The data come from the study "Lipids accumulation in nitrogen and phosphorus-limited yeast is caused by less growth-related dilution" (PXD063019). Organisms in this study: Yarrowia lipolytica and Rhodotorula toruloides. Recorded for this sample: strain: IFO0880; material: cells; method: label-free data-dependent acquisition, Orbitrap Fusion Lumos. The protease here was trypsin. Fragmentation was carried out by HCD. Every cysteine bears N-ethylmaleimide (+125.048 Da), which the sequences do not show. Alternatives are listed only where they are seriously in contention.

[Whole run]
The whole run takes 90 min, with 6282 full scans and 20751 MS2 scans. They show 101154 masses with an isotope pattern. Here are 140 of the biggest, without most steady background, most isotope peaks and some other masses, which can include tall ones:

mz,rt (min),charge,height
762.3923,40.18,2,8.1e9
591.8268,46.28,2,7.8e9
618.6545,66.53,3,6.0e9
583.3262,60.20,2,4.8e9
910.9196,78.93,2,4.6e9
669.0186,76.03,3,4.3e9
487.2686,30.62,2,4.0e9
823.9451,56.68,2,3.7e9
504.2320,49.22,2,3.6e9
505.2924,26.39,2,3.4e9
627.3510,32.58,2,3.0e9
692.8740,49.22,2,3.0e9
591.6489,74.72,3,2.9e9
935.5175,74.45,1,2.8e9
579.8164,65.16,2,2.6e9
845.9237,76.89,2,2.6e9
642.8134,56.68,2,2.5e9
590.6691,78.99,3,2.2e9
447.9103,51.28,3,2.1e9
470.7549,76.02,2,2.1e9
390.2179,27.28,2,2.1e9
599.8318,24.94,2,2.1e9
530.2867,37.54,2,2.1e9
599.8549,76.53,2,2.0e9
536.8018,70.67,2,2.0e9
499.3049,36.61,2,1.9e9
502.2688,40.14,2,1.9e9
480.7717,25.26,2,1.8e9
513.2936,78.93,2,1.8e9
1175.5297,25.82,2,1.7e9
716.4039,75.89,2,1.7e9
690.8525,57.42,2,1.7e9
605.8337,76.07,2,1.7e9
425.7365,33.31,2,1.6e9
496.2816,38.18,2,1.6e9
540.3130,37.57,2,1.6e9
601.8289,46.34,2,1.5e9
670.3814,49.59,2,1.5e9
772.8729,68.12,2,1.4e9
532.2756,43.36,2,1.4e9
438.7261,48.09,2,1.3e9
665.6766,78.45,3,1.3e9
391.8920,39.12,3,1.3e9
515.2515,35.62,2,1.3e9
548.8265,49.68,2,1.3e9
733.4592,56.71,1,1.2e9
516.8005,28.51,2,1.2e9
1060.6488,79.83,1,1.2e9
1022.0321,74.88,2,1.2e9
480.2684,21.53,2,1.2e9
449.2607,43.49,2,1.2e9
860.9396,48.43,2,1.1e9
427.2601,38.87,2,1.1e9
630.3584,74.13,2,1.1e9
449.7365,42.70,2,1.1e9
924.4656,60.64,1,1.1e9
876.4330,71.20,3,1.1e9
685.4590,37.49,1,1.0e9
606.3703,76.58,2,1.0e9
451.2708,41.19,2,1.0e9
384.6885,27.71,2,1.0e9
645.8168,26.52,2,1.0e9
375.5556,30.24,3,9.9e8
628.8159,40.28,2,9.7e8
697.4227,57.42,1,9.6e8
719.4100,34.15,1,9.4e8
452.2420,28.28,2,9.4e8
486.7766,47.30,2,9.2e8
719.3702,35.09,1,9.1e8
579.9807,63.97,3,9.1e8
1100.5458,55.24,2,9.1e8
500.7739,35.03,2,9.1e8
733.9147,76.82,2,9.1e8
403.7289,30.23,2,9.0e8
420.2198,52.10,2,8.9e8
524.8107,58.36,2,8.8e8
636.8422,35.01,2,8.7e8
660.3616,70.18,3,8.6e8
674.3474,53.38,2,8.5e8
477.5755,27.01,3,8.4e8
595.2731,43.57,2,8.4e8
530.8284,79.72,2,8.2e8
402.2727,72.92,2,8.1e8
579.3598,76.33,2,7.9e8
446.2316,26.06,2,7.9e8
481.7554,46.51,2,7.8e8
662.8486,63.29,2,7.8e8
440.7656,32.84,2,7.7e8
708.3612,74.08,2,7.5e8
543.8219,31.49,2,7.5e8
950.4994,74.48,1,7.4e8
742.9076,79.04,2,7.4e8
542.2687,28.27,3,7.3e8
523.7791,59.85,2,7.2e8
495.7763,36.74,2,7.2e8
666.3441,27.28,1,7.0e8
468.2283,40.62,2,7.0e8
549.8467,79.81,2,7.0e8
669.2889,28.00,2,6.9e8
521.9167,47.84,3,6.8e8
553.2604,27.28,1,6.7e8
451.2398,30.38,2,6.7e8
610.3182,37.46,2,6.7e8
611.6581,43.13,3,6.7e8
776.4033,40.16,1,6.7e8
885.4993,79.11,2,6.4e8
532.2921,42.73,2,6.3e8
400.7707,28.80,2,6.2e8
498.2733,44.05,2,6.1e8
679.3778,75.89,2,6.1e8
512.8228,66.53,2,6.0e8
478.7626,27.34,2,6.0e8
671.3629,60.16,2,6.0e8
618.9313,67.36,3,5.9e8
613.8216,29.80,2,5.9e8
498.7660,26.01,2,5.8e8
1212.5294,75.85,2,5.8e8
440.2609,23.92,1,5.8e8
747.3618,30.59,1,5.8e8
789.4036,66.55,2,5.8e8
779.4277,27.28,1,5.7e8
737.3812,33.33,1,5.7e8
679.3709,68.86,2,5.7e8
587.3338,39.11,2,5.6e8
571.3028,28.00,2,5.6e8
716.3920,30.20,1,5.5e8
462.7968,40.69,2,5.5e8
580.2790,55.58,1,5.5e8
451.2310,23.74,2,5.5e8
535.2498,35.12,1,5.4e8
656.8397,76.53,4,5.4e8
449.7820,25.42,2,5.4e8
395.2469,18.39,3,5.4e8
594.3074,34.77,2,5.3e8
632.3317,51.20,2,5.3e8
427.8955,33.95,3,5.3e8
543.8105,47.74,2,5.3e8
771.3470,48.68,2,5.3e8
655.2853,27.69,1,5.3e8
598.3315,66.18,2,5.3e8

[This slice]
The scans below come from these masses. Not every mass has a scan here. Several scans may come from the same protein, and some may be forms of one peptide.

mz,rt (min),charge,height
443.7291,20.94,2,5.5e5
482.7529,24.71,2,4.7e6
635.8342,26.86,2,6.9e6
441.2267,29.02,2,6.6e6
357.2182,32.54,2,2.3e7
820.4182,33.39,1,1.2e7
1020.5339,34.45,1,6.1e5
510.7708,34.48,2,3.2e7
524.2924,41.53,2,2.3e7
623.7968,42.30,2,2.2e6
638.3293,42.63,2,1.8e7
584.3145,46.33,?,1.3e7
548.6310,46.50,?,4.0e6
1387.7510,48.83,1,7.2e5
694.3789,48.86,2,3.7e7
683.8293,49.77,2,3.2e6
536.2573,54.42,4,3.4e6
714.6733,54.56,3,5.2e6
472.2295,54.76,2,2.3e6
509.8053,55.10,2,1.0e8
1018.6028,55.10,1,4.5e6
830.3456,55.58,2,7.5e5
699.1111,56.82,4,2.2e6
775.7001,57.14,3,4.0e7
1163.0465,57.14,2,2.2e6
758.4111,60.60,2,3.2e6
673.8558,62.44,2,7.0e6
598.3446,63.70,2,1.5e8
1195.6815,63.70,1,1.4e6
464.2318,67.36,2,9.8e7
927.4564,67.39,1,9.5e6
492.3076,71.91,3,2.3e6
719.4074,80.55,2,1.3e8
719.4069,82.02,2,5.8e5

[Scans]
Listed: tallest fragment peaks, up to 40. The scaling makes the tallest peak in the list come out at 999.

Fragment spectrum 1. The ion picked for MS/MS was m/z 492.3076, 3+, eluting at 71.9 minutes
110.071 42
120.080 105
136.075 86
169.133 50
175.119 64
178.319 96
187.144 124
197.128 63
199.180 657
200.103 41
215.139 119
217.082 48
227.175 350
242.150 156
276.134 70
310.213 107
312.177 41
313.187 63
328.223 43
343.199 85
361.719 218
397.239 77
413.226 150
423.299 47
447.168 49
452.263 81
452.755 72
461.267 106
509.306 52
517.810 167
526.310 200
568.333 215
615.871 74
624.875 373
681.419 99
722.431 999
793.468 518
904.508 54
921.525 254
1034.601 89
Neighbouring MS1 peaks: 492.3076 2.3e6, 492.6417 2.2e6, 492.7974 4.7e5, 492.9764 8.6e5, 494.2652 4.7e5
Candidates:
1) LLLTLQAPVITHR - 0.99
Fragment assignments:
ion	m/z
immonium H	110.071
PV-CO internal	169.133
y(1)	175.119
LT-CO internal	187.144
PV internal	197.128
a(2)	199.180
QA internal	200.103
LT internal	215.139
b(2)	227.175
LQ internal	242.150
PVI internal	310.213
y(2)	312.177
LQA internal	313.187
LLT internal	328.223
TLQ internal	343.199
y(6)(2+)	361.719
y(7)(2+)	397.239
y(3)	413.226
b(4)-H2O	423.299
y(8)-H2O(2+)	452.263
y(8)-NH3(2+)	452.755
y(8)(2+)	461.267
y(9)(2+)	517.810
y(4)	526.310
y(10)(2+)	568.333
y(11)-H2O(2+)	615.871
y(11)(2+)	624.875
y(12)(2+)	681.419
y(6)	722.431
y(7)	793.468
y(8)-NH3	904.508
y(8)	921.525
y(9)	1034.601

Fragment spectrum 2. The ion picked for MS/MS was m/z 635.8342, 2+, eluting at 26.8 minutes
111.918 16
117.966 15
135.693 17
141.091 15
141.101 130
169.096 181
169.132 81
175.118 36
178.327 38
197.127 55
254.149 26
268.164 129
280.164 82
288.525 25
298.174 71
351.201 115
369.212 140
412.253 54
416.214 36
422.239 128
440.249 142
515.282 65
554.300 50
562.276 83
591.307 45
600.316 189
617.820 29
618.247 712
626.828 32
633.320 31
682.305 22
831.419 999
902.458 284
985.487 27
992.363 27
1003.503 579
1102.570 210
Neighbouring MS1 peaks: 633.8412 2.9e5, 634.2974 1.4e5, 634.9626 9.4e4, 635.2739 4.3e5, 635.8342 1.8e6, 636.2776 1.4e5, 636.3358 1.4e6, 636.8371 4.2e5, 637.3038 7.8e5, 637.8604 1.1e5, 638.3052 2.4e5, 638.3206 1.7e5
Candidates:
1) APVTAPTENGSVK - 0.99
Fragment assignments:
ion	m/z
a(2)	141.101
b(2)	169.096
PV-CO internal	169.132
PV internal	197.127
b(3)	268.164
PVT-H2O internal	280.164
PVT internal	298.174
b(4)-H2O	351.201
b(4)	369.212
a(5)	412.253
y(8)(2+)	416.214
b(5)-H2O	422.239
b(5)	440.249
y(12)-H2O(2+)	591.307
y(12)(2+)	600.316
p-H2O(2+)	626.828
y(6)	633.320
y(8)	831.419
y(9)	902.458
y(10)-H2O	985.487
y(10)	1003.503
y(11)	1102.570

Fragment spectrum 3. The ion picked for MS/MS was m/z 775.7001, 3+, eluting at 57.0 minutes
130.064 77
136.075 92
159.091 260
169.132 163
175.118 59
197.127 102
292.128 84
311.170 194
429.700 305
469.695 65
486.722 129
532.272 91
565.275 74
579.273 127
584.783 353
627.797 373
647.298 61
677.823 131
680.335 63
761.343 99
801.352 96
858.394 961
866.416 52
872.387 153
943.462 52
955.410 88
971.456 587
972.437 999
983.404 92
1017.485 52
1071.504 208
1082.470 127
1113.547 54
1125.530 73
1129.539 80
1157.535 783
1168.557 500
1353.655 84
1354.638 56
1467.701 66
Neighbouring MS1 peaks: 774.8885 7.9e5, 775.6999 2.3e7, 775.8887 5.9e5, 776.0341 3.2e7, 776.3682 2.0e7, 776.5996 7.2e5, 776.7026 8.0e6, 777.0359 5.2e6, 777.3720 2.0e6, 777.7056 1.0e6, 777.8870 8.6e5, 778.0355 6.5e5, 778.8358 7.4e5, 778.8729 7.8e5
Candidates:
1) YQTGDHVAVWPVNPNDEVER - 0.99
Fragment assignments:
ion	m/z
immonium Y	136.075
immonium W	159.091
PV-CO internal	169.132
y(1)	175.118
PV internal	197.127
b(2)	292.128
PVN internal	311.170
y(7)(2+)	429.700
y(8)(2+)	486.722
y(4)	532.272
b(10)(2+)	579.273
y(10)(2+)	584.783
b(11)(2+)	627.797
y(5)	647.298
y(11)(2+)	677.823
y(6)	761.343
b(7)	801.352
y(7)	858.394
b(8)	872.387
a(9)	943.462
y(8)-NH3	955.410
b(9)	971.456
y(8)	972.437
y(18)(2+)	1017.485
y(9)	1071.504
a(10)	1129.539
b(10)	1157.535
y(10)	1168.557
b(12)	1353.655
y(11)	1354.638
b(13)	1467.701

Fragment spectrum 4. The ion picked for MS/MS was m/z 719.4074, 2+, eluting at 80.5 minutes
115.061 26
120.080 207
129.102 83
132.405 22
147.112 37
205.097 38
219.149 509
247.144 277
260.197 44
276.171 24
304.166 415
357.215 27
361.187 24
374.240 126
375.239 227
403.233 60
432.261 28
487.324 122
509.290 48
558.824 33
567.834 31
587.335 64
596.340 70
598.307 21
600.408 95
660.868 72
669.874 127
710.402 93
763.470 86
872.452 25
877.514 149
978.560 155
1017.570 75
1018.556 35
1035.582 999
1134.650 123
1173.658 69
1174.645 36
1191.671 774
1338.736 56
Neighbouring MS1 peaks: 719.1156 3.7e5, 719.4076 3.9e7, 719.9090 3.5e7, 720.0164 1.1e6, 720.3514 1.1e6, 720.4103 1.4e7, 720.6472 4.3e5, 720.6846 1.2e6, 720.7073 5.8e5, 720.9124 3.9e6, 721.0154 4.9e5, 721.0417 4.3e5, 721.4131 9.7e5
Candidates:
1) VFGVGTNYLLNLK - 0.99
Fragment assignments:
ion	m/z
immonium F	120.080
y(1)-H2O	129.102
y(1)	147.112
FG internal	205.097
a(2)	219.149
b(2)	247.144
y(2)	260.197
a(3)	276.171
b(3)	304.166
y(3)-NH3	357.215
FGVG internal	361.187
y(3)	374.240
a(4)	375.239
b(4)	403.233
y(4)	487.324
y(9)-H2O(2+)	509.290
y(10)-H2O(2+)	558.824
y(10)(2+)	567.834
y(11)-H2O(2+)	587.335
y(11)(2+)	596.340
y(5)	600.408
y(12)-H2O(2+)	660.868
y(12)(2+)	669.874
p-H2O(2+)	710.402
y(6)	763.470
y(7)	877.514
y(8)	978.560
y(9)-H2O	1017.570
y(9)-NH3	1018.556
y(9)	1035.582
y(10)	1134.650
y(11)-H2O	1173.658
y(11)-NH3	1174.645
y(11)	1191.671
y(12)	1338.736

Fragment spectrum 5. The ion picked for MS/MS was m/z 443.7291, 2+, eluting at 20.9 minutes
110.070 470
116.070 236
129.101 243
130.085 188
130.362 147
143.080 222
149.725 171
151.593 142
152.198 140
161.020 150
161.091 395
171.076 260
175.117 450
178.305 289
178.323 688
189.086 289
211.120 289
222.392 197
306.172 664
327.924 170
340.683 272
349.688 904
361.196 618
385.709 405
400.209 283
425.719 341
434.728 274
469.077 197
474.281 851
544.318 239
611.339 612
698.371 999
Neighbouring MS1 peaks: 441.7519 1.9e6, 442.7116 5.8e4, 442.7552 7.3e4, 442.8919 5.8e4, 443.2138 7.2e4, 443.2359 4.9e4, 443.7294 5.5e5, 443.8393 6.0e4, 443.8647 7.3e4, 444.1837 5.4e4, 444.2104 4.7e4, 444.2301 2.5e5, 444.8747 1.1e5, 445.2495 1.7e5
Candidates:
1) STSHIWR - 0.99
Fragment assignments:
ion	m/z
immonium H	110.070
a(2)	161.091
b(2)-H2O	171.076
y(1)	175.117
b(2)	189.086
y(4)(2+)	306.172
y(5)-H2O(2+)	340.683
y(5)(2+)	349.688
y(2)	361.196
y(6)(2+)	400.209
p-H2O(2+)	434.728
y(3)	474.281
y(4)	611.339
y(5)	698.371

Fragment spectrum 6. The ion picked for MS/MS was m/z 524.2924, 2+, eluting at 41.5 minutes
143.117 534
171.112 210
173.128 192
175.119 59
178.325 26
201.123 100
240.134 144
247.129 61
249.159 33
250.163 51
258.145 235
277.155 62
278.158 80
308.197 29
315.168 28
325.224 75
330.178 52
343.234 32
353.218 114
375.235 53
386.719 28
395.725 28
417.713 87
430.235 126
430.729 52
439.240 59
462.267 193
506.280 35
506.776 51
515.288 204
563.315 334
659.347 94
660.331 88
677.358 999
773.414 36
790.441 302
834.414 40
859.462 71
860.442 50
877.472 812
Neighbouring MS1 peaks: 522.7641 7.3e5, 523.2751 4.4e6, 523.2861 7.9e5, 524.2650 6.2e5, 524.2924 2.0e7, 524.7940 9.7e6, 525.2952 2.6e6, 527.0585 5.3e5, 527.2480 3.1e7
Candidates:
1) GLSLNTSTVR - 0.99
Fragment assignments:
ion	m/z
a(2)	143.117
b(2)	171.112
LS-CO internal	173.128
y(1)	175.119
LS internal	201.123
b(3)-H2O	240.134
b(3)	258.145
SLN internal	315.168
y(6)-H2O(2+)	330.178
b(4)-H2O	353.218
y(3)	375.235
y(7)-H2O(2+)	386.719
y(7)(2+)	395.725
y(8)-H2O(2+)	430.235
y(8)-NH3(2+)	430.729
y(8)(2+)	439.240
y(4)	462.267
p-H2O(2+)	515.288
y(5)	563.315
y(6)-H2O	659.347
y(6)-NH3	660.331
y(6)	677.358
y(7)-NH3	773.414
y(7)	790.441
y(8)-H2O	859.462
y(8)-NH3	860.442
y(8)	877.472

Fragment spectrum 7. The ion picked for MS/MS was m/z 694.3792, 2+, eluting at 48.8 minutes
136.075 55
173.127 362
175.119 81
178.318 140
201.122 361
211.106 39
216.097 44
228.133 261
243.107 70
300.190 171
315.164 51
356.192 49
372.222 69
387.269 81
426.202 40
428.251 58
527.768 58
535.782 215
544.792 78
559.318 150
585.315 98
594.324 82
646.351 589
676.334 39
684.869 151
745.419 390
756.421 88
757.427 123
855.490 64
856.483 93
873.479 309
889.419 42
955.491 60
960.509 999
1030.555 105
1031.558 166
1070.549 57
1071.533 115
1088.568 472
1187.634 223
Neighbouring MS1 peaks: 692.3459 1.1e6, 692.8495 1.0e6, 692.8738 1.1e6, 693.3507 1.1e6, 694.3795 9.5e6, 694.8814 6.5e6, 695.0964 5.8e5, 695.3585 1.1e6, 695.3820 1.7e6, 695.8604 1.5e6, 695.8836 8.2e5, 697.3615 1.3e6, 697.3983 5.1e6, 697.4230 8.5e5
Candidates:
1) SIVQSQVSGDLVR - 0.99
Fragment assignments:
ion	m/z
a(2)	173.127
y(1)	175.119
b(2)	201.122
QS internal	216.097
VQ internal	228.133
b(3)	300.190
y(6)-NH3(2+)	315.164
y(3)	387.269
b(4)	428.251
y(10)-H2O(2+)	535.782
y(10)(2+)	544.792
y(5)	559.318
y(11)-H2O(2+)	585.315
y(11)(2+)	594.324
y(6)	646.351
y(7)	745.419
y(8)	873.479
y(9)	960.509
y(10)-H2O	1070.549
y(10)-NH3	1071.533
y(10)	1088.568
y(11)	1187.634

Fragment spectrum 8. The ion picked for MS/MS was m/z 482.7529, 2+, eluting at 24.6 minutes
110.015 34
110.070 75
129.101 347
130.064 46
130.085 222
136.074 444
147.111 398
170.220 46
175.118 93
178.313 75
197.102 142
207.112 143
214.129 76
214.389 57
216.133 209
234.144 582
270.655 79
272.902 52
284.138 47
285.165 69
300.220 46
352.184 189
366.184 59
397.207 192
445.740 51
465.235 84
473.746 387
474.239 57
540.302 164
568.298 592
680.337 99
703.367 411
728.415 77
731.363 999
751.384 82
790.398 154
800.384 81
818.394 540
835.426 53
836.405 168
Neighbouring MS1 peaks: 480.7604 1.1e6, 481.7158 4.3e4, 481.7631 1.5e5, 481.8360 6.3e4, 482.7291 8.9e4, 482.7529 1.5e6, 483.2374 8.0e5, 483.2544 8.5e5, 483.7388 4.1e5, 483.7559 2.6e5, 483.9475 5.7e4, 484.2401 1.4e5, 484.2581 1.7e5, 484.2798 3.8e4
Candidates:
1) GRAPWYSK - 0.98
Fragment assignments:
ion	m/z
y(1)-H2O	129.101
y(1)-NH3	130.085
immonium Y	136.074
y(1)	147.111
b(2)-NH3	197.102
b(2)	214.129
y(2)-H2O	216.133
y(2)	234.144
PW internal	284.138
b(3)	285.165
b(6)(2+)	366.184
y(3)	397.207
p-H2O(2+)	473.746
p-NH3(2+)	474.239
a(5)	540.302
b(5)	568.298
y(5)	680.337
a(6)	703.367
b(6)	731.363
y(6)	751.384
a(7)	790.398
b(7)-H2O	800.384
b(7)	818.394

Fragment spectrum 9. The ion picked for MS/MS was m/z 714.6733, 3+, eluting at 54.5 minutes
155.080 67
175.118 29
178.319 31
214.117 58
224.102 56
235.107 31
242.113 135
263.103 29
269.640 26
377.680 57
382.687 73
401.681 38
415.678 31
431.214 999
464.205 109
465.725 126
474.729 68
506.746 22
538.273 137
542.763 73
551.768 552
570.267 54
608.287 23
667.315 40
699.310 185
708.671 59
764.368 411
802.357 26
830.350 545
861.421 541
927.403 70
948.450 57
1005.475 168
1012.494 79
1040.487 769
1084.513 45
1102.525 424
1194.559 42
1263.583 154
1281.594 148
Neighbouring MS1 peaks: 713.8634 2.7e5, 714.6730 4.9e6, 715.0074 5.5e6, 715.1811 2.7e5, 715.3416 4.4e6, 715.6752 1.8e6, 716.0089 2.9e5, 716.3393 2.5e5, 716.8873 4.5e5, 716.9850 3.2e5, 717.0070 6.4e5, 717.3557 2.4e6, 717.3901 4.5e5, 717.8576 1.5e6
Candidates:
1) DFVAHEMPLPGSPPEPHER - 0.99
Fragment assignments:
ion	m/z
PG internal	155.080
y(1)	175.118
PGS-H2O internal	224.102
a(2)	235.107
PGS internal	242.113
b(2)	263.103
y(4)(2+)	269.640
y(6)(2+)	382.687
b(7)(2+)	415.678
y(7)(2+)	431.214
b(8)(2+)	464.205
y(8)-H2O(2+)	465.725
y(8)(2+)	474.729
y(4)	538.273
y(10)-H2O(2+)	542.763
y(10)(2+)	551.768
b(5)	570.267
y(5)	667.315
b(6)	699.310
p-H2O(3+)	708.671
y(6)	764.368
a(7)	802.357
b(7)	830.350
y(7)	861.421
b(8)	927.403
y(8)	948.450
y(9)	1005.475
a(9)	1012.494
b(9)	1040.487
y(10)-H2O	1084.513
y(10)	1102.525
b(11)	1194.559
b(12)-H2O	1263.583
b(12)	1281.594

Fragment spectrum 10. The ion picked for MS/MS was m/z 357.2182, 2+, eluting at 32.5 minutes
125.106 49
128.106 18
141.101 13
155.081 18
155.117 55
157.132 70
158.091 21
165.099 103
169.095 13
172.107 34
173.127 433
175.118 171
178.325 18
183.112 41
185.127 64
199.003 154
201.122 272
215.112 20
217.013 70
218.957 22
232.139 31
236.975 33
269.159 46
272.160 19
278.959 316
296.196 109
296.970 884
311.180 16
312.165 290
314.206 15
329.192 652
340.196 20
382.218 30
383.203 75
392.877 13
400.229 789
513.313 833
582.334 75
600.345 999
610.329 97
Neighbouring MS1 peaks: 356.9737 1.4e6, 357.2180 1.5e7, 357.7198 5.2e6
Candidates:
1) LSIAPGR - 0.99
Fragment assignments:
ion	m/z
AP-CO internal	141.101
PG internal	155.081
IA-CO internal	157.132
y(1)-NH3	158.091
AP internal	169.095
a(2)	173.127
y(1)	175.118
b(2)-H2O	183.112
IA internal	185.127
b(2)	201.122
y(2)-NH3	215.112
y(2)	232.139
SIA internal	272.160
b(3)-H2O	296.196
y(3)-H2O	311.180
y(3)-NH3	312.165
b(3)	314.206
y(3)	329.192
y(4)-H2O	382.218
y(4)-NH3	383.203
y(4)	400.229
y(5)	513.313
y(6)-H2O	582.334
y(6)	600.345

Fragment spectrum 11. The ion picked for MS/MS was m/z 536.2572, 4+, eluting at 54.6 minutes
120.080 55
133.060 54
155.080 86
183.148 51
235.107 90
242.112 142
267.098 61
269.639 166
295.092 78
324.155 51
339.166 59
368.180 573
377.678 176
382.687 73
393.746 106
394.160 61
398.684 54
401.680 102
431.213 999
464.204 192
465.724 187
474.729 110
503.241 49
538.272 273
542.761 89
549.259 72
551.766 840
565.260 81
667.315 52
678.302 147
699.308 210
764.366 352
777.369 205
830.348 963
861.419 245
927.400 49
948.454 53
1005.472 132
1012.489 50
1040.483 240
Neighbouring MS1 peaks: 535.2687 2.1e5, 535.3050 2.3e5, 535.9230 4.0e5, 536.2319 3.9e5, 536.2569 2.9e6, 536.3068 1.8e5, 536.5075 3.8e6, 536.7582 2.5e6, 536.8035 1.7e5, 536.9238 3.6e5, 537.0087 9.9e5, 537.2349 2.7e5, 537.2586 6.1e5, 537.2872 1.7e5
The same neutral mass as scan 9, in a different charge state and at about the same time. Recurring here: scan 9's y(6), y(6)(2+), y(7), y(7)(2+), y(8), y(8)(2+), y(9) and y(10)(2+).
Candidates:
1) DFVAHEMPLPGSPPEPHER - 0.99
Fragment assignments:
ion	m/z
immonium F	120.080
PG internal	155.080
a(2)	235.107
PGS internal	242.112
y(4)(2+)	269.639
PPE internal	324.155
PGSP internal	339.166
y(10)(3+)	368.180
y(6)(2+)	382.687
y(7)(2+)	431.213
b(8)(2+)	464.204
y(8)-H2O(2+)	465.724
y(8)(2+)	474.729
y(9)(2+)	503.241
y(4)	538.272
y(10)-H2O(2+)	542.761
y(10)(2+)	551.766
PGSPPE internal	565.260
y(5)	667.315
b(6)	699.308
y(6)	764.366
b(7)	830.348
y(7)	861.419
b(8)	927.400
y(8)	948.454
y(9)	1005.472
a(9)	1012.489
b(9)	1040.483

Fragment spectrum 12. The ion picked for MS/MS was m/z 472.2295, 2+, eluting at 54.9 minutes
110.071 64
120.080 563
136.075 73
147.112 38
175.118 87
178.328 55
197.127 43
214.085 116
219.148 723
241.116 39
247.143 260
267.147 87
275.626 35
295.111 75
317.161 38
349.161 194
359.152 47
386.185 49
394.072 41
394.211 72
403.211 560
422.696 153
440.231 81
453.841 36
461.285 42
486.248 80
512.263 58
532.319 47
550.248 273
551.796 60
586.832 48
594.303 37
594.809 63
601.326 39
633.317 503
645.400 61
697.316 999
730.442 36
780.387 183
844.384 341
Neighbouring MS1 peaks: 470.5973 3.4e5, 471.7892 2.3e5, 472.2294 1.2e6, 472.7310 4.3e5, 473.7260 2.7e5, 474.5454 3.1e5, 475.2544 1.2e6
Candidates:
1) VFFM(ox)PMR - 0.99
Fragment assignments:
ion	m/z
immonium F	120.080
y(1)	175.118
a(2)	219.148
b(2)	247.143
y(4)(2+)	275.626
FM(ox) internal	295.111
y(5)-CH4SO(2+)	317.161
y(5)(2+)	349.161
y(3)-NH3	386.185
b(3)	394.211
y(3)	403.211
y(6)(2+)	422.696
p-CH4SO(2+)	440.231
y(4)-CH4SO	486.248
y(4)	550.248
y(5)-CH4SO	633.317
y(5)	697.316
y(6)-CH4SO	780.387
y(6)	844.384

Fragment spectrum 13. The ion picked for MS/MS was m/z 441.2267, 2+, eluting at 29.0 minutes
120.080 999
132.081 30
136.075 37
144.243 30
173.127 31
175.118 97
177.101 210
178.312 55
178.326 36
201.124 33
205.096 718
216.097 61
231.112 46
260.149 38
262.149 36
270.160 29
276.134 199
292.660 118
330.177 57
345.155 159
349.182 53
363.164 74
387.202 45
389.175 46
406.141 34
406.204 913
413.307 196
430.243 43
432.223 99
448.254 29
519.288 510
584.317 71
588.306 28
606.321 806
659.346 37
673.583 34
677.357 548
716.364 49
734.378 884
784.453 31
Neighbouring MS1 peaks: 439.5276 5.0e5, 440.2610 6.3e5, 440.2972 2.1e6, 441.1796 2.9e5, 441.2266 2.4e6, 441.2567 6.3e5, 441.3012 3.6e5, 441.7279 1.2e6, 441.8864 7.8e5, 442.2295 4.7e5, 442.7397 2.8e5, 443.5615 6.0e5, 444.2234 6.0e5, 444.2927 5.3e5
Candidates:
1) FGASIGSSR - 0.65
2) FGASLGSSR - 0.35
Fragment assignments, assuming the first:
ion	m/z
immonium F	120.080
SI-CO internal	173.127
y(1)	175.118
a(2)	177.101
SI internal	201.124
b(2)	205.096
GAS internal	216.097
y(5)(2+)	260.149
y(2)	262.149
b(3)	276.134
y(7)-H2O(2+)	330.177
b(4)-H2O	345.155
y(3)	349.182
b(4)	363.164
y(4)-NH3	389.175
y(4)	406.204
p-H2O(2+)	432.223
y(5)	519.288
y(6)-H2O	588.306
y(6)	606.321
y(7)-H2O	659.346
y(7)	677.357
y(8)-H2O	716.364
y(8)	734.378

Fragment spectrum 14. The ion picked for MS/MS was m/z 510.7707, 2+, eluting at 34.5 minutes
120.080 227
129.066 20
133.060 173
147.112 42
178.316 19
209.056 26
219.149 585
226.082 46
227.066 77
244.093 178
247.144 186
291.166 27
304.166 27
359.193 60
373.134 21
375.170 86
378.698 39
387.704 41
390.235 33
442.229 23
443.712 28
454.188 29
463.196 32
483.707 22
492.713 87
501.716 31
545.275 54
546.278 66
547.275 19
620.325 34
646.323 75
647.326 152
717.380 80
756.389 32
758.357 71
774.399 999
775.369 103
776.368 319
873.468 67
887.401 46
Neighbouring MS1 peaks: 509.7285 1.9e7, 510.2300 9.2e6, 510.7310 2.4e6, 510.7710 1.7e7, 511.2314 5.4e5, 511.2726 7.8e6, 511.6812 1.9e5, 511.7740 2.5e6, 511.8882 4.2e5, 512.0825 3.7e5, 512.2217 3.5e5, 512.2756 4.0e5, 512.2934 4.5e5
Candidates:
1) FVGPTEVGSK - 0.99
Fragment assignments:
ion	m/z
immonium F	120.080
y(1)	147.112
a(2)	219.149
b(2)	247.144
y(3)	291.166
b(3)	304.166
y(7)(2+)	359.193
y(8)-H2O(2+)	378.698
y(8)(2+)	387.704
y(4)	390.235
y(6)	620.325
y(7)	717.380
y(8)-H2O	756.389
y(8)	774.399
y(9)	873.468
Likely interfering peptide: DQETGLCK, 2+, precursor 509.73. Ions: b(2) 244.093, b(3) 373.134, y(2) 375.170, y(4) 545.275, y(5) 646.323, y(6) 775.369

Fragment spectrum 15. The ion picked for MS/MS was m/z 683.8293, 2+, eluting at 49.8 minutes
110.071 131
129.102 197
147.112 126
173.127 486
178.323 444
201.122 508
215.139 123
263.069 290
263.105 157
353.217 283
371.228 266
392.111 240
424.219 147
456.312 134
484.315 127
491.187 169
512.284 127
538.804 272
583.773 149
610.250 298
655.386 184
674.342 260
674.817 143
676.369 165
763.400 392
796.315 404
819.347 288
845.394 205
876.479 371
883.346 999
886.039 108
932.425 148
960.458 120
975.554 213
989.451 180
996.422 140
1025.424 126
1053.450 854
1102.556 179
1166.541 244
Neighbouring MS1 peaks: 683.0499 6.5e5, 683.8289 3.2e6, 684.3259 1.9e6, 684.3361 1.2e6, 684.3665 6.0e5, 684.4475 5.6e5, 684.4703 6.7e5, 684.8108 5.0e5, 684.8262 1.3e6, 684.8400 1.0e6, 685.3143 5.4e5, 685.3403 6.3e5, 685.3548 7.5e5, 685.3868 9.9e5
Candidates:
1) SLLGLSGEGGDSM(ox)K - 0.99
Fragment assignments:
ion	m/z
y(1)-H2O	129.102
y(1)	147.112
a(2)	173.127
b(2)	201.122
b(4)-H2O	353.217
b(4)	371.228
b(5)	484.315
y(12)(2+)	583.773
y(6)	610.250
p-H2O(2+)	674.817
y(8)	796.315
y(9)-CH4SO	819.347
y(9)	883.346
y(10)-CH4SO	932.425
y(11)-CH4SO	989.451
y(10)	996.422
y(11)	1053.450
y(12)	1166.541

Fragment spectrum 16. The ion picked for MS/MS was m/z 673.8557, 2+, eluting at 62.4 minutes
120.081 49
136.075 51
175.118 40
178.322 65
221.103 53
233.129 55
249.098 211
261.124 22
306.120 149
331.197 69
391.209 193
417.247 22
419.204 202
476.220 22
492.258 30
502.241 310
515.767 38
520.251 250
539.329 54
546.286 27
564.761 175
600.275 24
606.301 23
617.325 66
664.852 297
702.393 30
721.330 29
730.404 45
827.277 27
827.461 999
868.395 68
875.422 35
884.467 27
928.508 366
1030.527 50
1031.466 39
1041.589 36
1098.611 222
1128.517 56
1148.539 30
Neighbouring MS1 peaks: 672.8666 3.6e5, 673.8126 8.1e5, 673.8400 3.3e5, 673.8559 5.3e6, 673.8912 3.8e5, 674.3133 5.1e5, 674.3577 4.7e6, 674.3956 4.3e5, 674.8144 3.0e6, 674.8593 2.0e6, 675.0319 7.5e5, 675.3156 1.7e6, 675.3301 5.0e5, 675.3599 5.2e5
Candidates:
1) (pyro)-QHGLTPLAEIER - 0.99
Fragment assignments:
ion	m/z
y(1)	175.118
a(2)	221.103
b(2)	249.098
b(3)	306.120
a(4)	391.209
y(3)	417.247
b(4)	419.204
a(5)	492.258
b(5)-H2O	502.241
b(5)	520.251
y(4)	546.286
b(6)-NH3	600.275
y(5)	617.325
p-H2O(2+)	664.852
y(6)	730.404
y(7)	827.461
y(8)	928.508
y(9)	1041.589
y(10)	1098.611

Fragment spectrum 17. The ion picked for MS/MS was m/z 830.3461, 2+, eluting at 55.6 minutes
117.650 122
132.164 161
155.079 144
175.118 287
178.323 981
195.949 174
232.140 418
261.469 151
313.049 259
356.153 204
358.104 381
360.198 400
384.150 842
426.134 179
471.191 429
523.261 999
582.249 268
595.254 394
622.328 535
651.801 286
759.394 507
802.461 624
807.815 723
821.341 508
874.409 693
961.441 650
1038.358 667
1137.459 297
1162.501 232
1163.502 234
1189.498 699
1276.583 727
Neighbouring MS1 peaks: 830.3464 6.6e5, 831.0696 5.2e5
Candidates:
1) CEICSDHVYQGR - 0.99
Fragment assignments:
ion	m/z
y(1)	175.118
y(2)	232.140
b(2)	358.104
y(3)	360.198
b(3)	471.191
y(4)	523.261
y(9)(2+)	595.254
y(5)	622.328
y(10)(2+)	651.801
y(6)	759.394
p-H2O(2+)	821.341
y(7)	874.409
y(8)	961.441
b(7)	1038.358
y(9)	1189.498

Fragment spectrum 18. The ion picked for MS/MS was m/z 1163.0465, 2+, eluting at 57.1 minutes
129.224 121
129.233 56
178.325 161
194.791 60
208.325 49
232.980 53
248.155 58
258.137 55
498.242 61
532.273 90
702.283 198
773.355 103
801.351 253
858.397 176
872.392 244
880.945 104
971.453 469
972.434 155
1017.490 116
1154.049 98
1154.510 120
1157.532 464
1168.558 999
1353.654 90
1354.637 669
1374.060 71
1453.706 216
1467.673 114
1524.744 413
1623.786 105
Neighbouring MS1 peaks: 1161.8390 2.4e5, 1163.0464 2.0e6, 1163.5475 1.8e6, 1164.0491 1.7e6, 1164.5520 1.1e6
Same neutral mass as scan 3, in a different charge state and at about the same time. Recurring here: that scan's b(10), b(12), y(4), y(7), y(8), y(10), y(11) and y(18)(2+).
Candidates:
1) YQTGDHVAVWPVNPNDEVER - 0.99
Fragment assignments:
ion	m/z
y(4)	532.273
b(6)	702.283
a(7)	773.355
b(7)	801.351
y(7)	858.397
b(8)	872.392
y(15)(2+)	880.945
b(9)	971.453
y(8)	972.434
y(18)(2+)	1017.490
p-H2O(2+)	1154.049
b(10)	1157.532
y(10)	1168.558
b(12)	1353.654
y(11)	1354.637
y(12)	1453.706
y(13)	1524.744
y(14)	1623.786

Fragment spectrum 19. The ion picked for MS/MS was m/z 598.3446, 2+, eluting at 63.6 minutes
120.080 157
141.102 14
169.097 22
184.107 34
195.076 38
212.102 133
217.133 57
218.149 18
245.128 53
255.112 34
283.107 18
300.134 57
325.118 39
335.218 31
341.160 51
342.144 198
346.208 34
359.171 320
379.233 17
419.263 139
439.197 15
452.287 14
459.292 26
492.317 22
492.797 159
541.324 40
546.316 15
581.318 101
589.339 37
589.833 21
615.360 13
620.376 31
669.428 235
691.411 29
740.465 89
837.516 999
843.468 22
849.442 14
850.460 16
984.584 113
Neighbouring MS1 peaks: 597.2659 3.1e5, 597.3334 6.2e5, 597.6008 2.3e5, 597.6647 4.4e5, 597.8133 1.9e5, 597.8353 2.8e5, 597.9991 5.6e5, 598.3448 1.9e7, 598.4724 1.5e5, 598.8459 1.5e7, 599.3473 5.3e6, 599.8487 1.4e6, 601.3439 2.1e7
Candidates:
1) NPFPAPLIQAK - 0.99
Fragment assignments:
ion	m/z
immonium F	120.080
PA-CO internal	141.102
PA internal	169.097
a(2)	184.107
b(2)-NH3	195.076
b(2)	212.102
PF-CO internal	217.133
y(2)	218.149
PF internal	245.128
y(6)(2+)	335.218
b(3)-H2O	341.160
b(3)-NH3	342.144
y(3)	346.208
b(3)	359.171
PAPL internal	379.233
y(8)(2+)	419.263
b(4)-NH3	439.197
PLIQ internal	452.287
y(4)	459.292
PAPLI internal	492.317
y(9)(2+)	492.797
y(10)(2+)	541.324
p-H2O(2+)	589.339
p-NH3(2+)	589.833
PAPLIQ internal	620.376
y(6)	669.428
y(7)	740.465
y(8)	837.516
y(9)	984.584

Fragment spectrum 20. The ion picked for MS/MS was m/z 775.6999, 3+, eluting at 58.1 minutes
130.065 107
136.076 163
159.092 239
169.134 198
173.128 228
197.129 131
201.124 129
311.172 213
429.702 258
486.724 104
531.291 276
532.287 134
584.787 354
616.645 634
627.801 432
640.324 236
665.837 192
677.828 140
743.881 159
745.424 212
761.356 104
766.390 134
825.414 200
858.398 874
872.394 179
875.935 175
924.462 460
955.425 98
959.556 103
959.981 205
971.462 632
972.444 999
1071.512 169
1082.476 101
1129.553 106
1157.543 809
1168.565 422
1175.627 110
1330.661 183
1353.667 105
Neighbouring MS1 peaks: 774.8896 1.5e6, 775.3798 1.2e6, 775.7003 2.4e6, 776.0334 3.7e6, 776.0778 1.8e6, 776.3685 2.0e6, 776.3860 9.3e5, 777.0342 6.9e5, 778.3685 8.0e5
Same neutral mass as scan 18, in a different charge state. Shared peaks include scan 18's b(8), b(9), b(10), b(12), y(7), y(8) and y(10).
Candidates:
1) YQTGDHVAVWPVNPNDEVER - 0.90
Fragment assignments:
ion	m/z
immonium Y	136.076
immonium W	159.092
PV-CO internal	169.134
PV internal	197.129
PVN internal	311.172
y(7)(2+)	429.702
y(8)(2+)	486.724
y(10)(2+)	584.787
b(11)(2+)	627.801
y(11)(2+)	677.828
y(7)	858.398
b(8)	872.394
b(9)	971.462
y(8)	972.444
y(9)	1071.512
a(10)	1129.553
b(10)	1157.543
y(10)	1168.565
b(12)	1353.667

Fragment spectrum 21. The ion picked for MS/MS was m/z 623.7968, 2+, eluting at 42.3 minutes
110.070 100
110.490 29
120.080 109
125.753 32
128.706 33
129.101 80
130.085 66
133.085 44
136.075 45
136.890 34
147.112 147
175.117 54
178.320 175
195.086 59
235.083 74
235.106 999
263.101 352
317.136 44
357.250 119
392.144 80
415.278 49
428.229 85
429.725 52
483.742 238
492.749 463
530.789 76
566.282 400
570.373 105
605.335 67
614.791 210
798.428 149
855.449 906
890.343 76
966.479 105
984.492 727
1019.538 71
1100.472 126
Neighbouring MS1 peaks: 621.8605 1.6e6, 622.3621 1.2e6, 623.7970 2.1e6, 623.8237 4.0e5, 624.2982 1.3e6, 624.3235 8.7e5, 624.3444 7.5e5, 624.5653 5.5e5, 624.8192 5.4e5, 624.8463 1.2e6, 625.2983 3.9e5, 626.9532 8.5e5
Candidates:
1) DFEGCGRPLK - 0.99
Fragment assignments:
ion	m/z
immonium F	120.080
y(1)-H2O	129.101
y(1)-NH3	130.085
y(1)	147.112
a(2)	235.106
b(2)	263.101
y(3)	357.250
b(3)	392.144
y(7)(2+)	428.229
y(8)-H2O(2+)	483.742
y(8)(2+)	492.749
y(9)(2+)	566.282
y(5)	570.373
p-H2O(2+)	614.791
y(6)	798.428
y(7)	855.449
b(7)	890.343
y(8)-H2O	966.479
y(8)	984.492
b(9)	1100.472

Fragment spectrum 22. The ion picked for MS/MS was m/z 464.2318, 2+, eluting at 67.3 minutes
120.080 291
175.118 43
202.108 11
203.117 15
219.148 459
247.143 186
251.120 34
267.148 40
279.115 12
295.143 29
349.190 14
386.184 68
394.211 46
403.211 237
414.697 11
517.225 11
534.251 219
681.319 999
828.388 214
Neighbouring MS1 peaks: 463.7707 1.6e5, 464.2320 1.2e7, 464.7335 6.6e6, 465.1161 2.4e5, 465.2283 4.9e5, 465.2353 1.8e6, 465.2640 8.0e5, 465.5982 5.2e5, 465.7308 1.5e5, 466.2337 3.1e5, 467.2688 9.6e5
Relative to scan 12, this peptide measures about 16.00 Da lighter. Shared peaks include that scan's b(2), b(3), y(1) and y(3). Moved by the same mass, divided by the ion's charge: scan 12's y(4) to 534.251, y(5) to 681.319, y(6) to 828.388, y(6)(2+) to 414.697.
Candidates:
1) VFFMPMR - 0.99
Fragment assignments:
ion	m/z
immonium F	120.080
y(1)	175.118
a(2)	219.148
b(2)	247.143
FM-CO internal	251.120
FF-CO internal	267.148
FM internal	279.115
FF internal	295.143
y(3)-NH3	386.184
b(3)	394.211
y(3)	403.211
y(6)(2+)	414.697
y(4)-NH3	517.225
y(4)	534.251
y(5)	681.319
y(6)	828.388

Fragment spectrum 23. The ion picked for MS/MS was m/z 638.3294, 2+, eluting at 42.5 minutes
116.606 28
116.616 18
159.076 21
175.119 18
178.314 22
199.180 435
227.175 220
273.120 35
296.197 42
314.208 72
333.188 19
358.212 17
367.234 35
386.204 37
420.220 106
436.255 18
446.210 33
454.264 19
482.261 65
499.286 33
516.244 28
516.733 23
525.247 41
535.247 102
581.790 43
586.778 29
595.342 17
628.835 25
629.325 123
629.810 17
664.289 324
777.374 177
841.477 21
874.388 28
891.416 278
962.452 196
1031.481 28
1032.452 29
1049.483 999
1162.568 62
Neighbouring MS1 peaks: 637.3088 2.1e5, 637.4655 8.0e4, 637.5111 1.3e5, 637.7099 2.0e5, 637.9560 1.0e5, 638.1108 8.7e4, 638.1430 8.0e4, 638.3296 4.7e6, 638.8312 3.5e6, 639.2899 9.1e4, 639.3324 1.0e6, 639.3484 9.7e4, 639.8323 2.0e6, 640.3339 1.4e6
Candidates:
1) LLSANLEDSGTR - 0.99
Fragment assignments:
ion	m/z
SA internal	159.076
y(1)	175.119
a(2)	199.180
b(2)	227.175
SAN internal	273.120
b(3)-H2O	296.197
b(3)	314.208
y(3)	333.188
b(4)-H2O	367.234
LSAN internal	386.204
y(4)	420.220
y(8)(2+)	446.210
b(5)-NH3	482.261
b(5)	499.286
y(10)-H2O(2+)	516.244
y(10)-NH3(2+)	516.733
y(10)(2+)	525.247
y(5)	535.247
y(11)(2+)	581.790
b(6)-NH3	595.342
p-H2O(2+)	629.325
p-NH3(2+)	629.810
y(6)	664.289
y(7)	777.374
y(8)-NH3	874.388
y(8)	891.416
y(9)	962.452
y(10)-H2O	1031.481
y(10)-NH3	1032.452
y(10)	1049.483
y(11)	1162.568

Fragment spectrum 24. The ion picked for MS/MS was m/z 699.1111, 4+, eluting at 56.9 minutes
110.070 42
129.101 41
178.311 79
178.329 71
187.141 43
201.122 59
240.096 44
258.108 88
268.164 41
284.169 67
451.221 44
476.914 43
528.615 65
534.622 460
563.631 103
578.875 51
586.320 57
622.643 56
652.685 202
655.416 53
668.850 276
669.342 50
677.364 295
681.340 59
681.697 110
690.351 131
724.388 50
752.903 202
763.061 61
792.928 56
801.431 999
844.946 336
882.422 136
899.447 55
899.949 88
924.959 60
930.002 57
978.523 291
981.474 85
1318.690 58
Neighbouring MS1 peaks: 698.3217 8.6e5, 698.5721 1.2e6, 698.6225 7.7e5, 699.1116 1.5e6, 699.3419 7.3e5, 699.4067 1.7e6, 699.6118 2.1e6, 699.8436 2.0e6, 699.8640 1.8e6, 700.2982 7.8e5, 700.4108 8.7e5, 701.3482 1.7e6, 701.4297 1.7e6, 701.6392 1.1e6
Candidates:
1) SSTLTFNSPGLSPGGNTSRPNNPLLHK - 0.90
Fragment assignments:
ion	m/z
immonium H	110.070
y(1)-H2O	129.101
LS internal	201.122
b(3)-H2O	258.108
PGL internal	268.164
y(2)	284.169
y(15)(3+)	534.622
y(16)(3+)	563.631
y(19)(3+)	652.685
y(20)(3+)	681.697
y(13)(2+)	724.388
y(14)(2+)	752.903
y(15)(2+)	801.431
y(16)(2+)	844.946
y(18)(2+)	930.002
y(19)(2+)	978.523

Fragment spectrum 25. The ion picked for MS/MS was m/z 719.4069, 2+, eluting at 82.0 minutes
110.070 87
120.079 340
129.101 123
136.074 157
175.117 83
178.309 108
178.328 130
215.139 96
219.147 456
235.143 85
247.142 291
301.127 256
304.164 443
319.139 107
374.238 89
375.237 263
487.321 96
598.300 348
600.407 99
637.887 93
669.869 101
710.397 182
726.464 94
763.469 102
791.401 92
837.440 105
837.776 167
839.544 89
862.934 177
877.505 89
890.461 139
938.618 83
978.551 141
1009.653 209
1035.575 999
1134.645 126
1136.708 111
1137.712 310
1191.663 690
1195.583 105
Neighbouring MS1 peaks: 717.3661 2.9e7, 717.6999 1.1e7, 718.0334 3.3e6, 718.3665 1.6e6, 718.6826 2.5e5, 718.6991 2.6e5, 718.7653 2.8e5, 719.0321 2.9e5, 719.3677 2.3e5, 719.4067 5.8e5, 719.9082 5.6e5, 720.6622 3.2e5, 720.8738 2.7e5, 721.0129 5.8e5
Same precursor as scan 4, but 2 min later. Shared peaks include that scan's y(5), y(6), y(7), y(8), y(9), y(10), y(11) and y(12)(2+).
Candidates:
1) VFGVGTNYLLNLK - 0.99
Fragment assignments:
ion	m/z
immonium F	120.079
y(1)-H2O	129.101
immonium Y	136.074
a(2)	219.147
b(2)	247.142
b(3)	304.164
y(3)	374.238
y(4)	487.321
y(5)	600.407
y(12)(2+)	669.869
p-H2O(2+)	710.397
y(6)	763.469
y(7)	877.505
y(8)	978.551
y(9)	1035.575
y(10)	1134.645
y(11)	1191.663

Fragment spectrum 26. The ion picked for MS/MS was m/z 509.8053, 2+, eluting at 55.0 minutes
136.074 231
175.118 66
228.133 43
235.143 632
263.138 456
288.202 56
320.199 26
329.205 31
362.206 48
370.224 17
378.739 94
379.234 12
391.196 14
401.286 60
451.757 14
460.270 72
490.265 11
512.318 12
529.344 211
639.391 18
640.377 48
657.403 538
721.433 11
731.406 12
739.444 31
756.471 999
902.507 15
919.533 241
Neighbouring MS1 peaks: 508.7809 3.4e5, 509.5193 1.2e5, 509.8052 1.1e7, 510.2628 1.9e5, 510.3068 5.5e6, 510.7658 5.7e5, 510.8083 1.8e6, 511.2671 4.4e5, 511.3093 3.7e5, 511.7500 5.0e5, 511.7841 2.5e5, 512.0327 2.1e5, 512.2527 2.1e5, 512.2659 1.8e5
Candidates:
1) VYVQQLLR - 0.99
Fragment assignments:
ion	m/z
immonium Y	136.074
y(1)	175.118
VQ internal	228.133
a(2)	235.143
b(2)	263.138
y(2)	288.202
y(5)(2+)	329.205
b(3)	362.206
y(6)-NH3(2+)	370.224
y(6)(2+)	378.739
YVQ internal	391.196
y(3)	401.286
y(7)-NH3(2+)	451.757
y(7)(2+)	460.270
b(4)	490.265
y(4)-NH3	512.318
y(4)	529.344
y(5)-NH3	640.377
y(5)	657.403
b(6)	731.406
y(6)-NH3	739.444
y(6)	756.471
y(7)-NH3	902.507
y(7)	919.533

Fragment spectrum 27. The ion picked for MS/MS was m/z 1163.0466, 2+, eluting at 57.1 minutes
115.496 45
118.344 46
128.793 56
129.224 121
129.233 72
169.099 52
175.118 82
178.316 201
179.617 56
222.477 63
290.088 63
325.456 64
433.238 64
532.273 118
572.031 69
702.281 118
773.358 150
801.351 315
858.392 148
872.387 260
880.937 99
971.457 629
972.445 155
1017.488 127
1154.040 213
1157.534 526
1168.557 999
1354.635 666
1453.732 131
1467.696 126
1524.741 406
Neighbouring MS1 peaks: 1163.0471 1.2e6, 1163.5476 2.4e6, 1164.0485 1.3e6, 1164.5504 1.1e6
Same neutral mass as scan 3, in a different charge state and at about the same time. The peaks in common include scan 3's b(10), b(13), y(1), y(4), y(7), y(10), y(11) and y(18)(2+).
Candidates:
1) YQTGDHVAVWPVNPNDEVER - 0.99
Fragment assignments:
ion	m/z
y(1)	175.118
y(4)	532.273
b(6)	702.281
a(7)	773.358
b(7)	801.351
y(7)	858.392
b(8)	872.387
y(15)(2+)	880.937
b(9)	971.457
y(18)(2+)	1017.488
p-H2O(2+)	1154.040
b(10)	1157.534
y(10)	1168.557
y(11)	1354.635
b(13)	1467.696
y(13)	1524.741

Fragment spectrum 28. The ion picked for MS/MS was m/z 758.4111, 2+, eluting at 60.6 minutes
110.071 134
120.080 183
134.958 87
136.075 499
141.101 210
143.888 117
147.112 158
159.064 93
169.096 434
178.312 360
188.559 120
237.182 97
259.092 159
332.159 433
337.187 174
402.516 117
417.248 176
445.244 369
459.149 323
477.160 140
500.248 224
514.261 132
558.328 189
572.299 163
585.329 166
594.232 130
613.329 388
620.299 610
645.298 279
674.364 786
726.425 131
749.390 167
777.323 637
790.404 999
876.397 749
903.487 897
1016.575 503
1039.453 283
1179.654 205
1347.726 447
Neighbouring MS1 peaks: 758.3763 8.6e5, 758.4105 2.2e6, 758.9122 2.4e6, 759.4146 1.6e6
Candidates:
1) PAPAYIIGIGGGSASGK - 0.90
Fragment assignments:
ion	m/z
immonium Y	136.075
a(2)	141.101
y(1)	147.112
b(2)	169.096
PAY internal	332.159
b(4)	337.187
PAYI internal	445.244
b(5)	500.248
PAYII internal	558.328
b(6)	613.329
y(8)	620.299
y(15)(2+)	674.364
b(7)	726.425
y(10)	790.404
y(11)	903.487
y(12)	1016.575
y(15)	1347.726

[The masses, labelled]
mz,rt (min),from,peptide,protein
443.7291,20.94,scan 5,STSHIWR,Chromatin-remodeling ATPase INO80 (A0A0K3CEC2)
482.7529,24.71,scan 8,GRAPWYSK,Uridine kinase (A0A0K3C6A2)
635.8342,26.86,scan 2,APVTAPTENGSVK,Uncharacterized protein (A0A2T0A882)
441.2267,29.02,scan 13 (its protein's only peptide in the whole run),FGASIGSSR (I or L uncertain),BY PROTMAP: gi|472587306|gb|EMS24805.1| DUF625 domain protein [Rhodosporidium toruloides NP11] gi|647401233|emb|CDR47330.1| RHTO0S14e02234g1_1 [Rhodosporidium toruloides] (A0A0K3C9I4) (rests on one peptide)
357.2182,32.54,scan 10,LSIAPGR,Uncharacterized protein (A0A2T0A882)
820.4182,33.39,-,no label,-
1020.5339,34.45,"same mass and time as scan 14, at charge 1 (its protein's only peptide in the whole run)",FVGPTEVGSK,Tubulin-folding cofactor B (A0A0K3CNL0) (rests on one peptide)
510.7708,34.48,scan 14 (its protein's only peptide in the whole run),FVGPTEVGSK,Tubulin-folding cofactor B (A0A0K3CNL0) (rests on one peptide)
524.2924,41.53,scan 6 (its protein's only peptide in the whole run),GLSLNTSTVR,Activator of Hsp90 ATPase (A0A0K3CHM7) (rests on one peptide)
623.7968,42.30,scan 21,DFEGCGRPLK,Conserved oligomeric Golgi complex subunit 6 (A0A2S9ZY36)
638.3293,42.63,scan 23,LLSANLEDSGTR,Conserved oligomeric Golgi complex subunit 6 (A0A2S9ZY36)
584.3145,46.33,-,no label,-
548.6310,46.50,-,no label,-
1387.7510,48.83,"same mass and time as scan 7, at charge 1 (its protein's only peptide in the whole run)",SIVQSQVSGDLVR,DNA ligase (A0A511KLK4) (rests on one peptide)
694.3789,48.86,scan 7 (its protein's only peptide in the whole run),SIVQSQVSGDLVR,DNA ligase (A0A511KLK4) (rests on one peptide)
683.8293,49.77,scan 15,SLLGLSGEGGDSM(ox)K,Uncharacterized protein (A0A2T0A882)
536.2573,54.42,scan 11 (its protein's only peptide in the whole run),DFVAHEMPLPGSPPEPHER,Organic solute transporter Ostalpha-domain containing protein (A0A0K3CIJ0) (rests on one peptide)
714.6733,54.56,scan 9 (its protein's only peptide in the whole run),DFVAHEMPLPGSPPEPHER,Organic solute transporter Ostalpha-domain containing protein (A0A0K3CIJ0) (rests on one peptide)
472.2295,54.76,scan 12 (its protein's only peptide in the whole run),VFFM(ox)PMR,Large ribosomal subunit protein mL46 (A0A511KRX3) (rests on one peptide)
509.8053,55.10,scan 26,VYVQQLLR,NADPH--cytochrome P450 reductase (A0A2T0AE44)
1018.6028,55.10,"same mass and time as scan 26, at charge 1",VYVQQLLR,NADPH--cytochrome P450 reductase (A0A2T0AE44)
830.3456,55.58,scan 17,CEICSDHVYQGR,BY PROTMAP: gi|647398855|emb|CDR43090.1| RHTO0S07e08196g1_1 [Rhodosporidium toruloides] (A0A0K3CHQ9)
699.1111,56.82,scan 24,SSTLTFNSPGLSPGGNTSRPNNPLLHK,Conserved oligomeric Golgi complex subunit 6 (A0A2S9ZY36)
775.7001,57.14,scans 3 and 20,YQTGDHVAVWPVNPNDEVER,NADPH--cytochrome P450 reductase (A0A2T0AE44)
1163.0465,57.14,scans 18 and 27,YQTGDHVAVWPVNPNDEVER,NADPH--cytochrome P450 reductase (A0A2T0AE44)
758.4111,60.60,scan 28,PAPAYIIGIGGGSASGK,Uridine kinase (A0A0K3C6A2)
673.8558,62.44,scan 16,(pyro)-QHGLTPLAEIER,Chromatin-remodeling ATPase INO80 (A0A0K3CEC2)
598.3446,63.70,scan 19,NPFPAPLIQAK,NADPH--cytochrome P450 reductase (A0A2T0AE44)
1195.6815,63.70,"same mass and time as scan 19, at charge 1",NPFPAPLIQAK,NADPH--cytochrome P450 reductase (A0A2T0AE44)
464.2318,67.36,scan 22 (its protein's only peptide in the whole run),VFFMPMR,Large ribosomal subunit protein mL46 (A0A511KRX3) (rests on one peptide)
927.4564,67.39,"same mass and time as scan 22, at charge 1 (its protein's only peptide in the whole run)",VFFMPMR,Large ribosomal subunit protein mL46 (A0A511KRX3) (rests on one peptide)
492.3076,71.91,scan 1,LLLTLQAPVITHR,BY PROTMAP: gi|647398855|emb|CDR43090.1| RHTO0S07e08196g1_1 [Rhodosporidium toruloides] (A0A0K3CHQ9)
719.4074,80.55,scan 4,VFGVGTNYLLNLK,NADPH--cytochrome P450 reductase (A0A2T0AE44)
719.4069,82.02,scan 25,VFGVGTNYLLNLK,NADPH--cytochrome P450 reductase (A0A2T0AE44)

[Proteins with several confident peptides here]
- Scans 1 and 17: 2 peptides of BY PROTMAP: gi|647398855|emb|CDR43090.1| RHTO0S07e08196g1_1 [Rhodosporidium toruloides] (FGENESH: predicted gene_7.271, A0A0K3CHQ9). These scans cover residues 26-38 and 440-451 of its 533 residues.
- Scans 2, 10 and 15: 3 peptides of Uncharacterized protein (AAT19DRAFT_14581, A0A2T0A882). These scans cover residues 267-273, 550-563 and 836-848 of its 886 residues.
- Scans 3, 4, 18, 19, 20, 25, 26 and 27: 4 peptides of NADPH--cytochrome P450 reductase (AAT19DRAFT_13286, A0A2T0AE44). These scans cover residues 274-284, 308-327, 483-495 and 637-644 of its 739 residues.
- Scans 5 and 16: 2 peptides of Chromatin-remodeling ATPase INO80 (FGENESH: predicted gene_5.318, A0A0K3CEC2). These scans cover residues 118-124 and 1145-1156 of its 1591 residues.
- Scans 8 and 28: 2 peptides of Uridine kinase (FGENESH: predicted gene_1.234, A0A0K3C6A2). These scans cover residues 44-51 and 55-71 of its 551 residues.
- Scans 21, 23 and 24: 3 peptides of Conserved oligomeric Golgi complex subunit 6 (AAT19DRAFT_10846, A0A2S9ZY36). These scans cover residues 15-41, 45-56 and 420-429 of its 736 residues.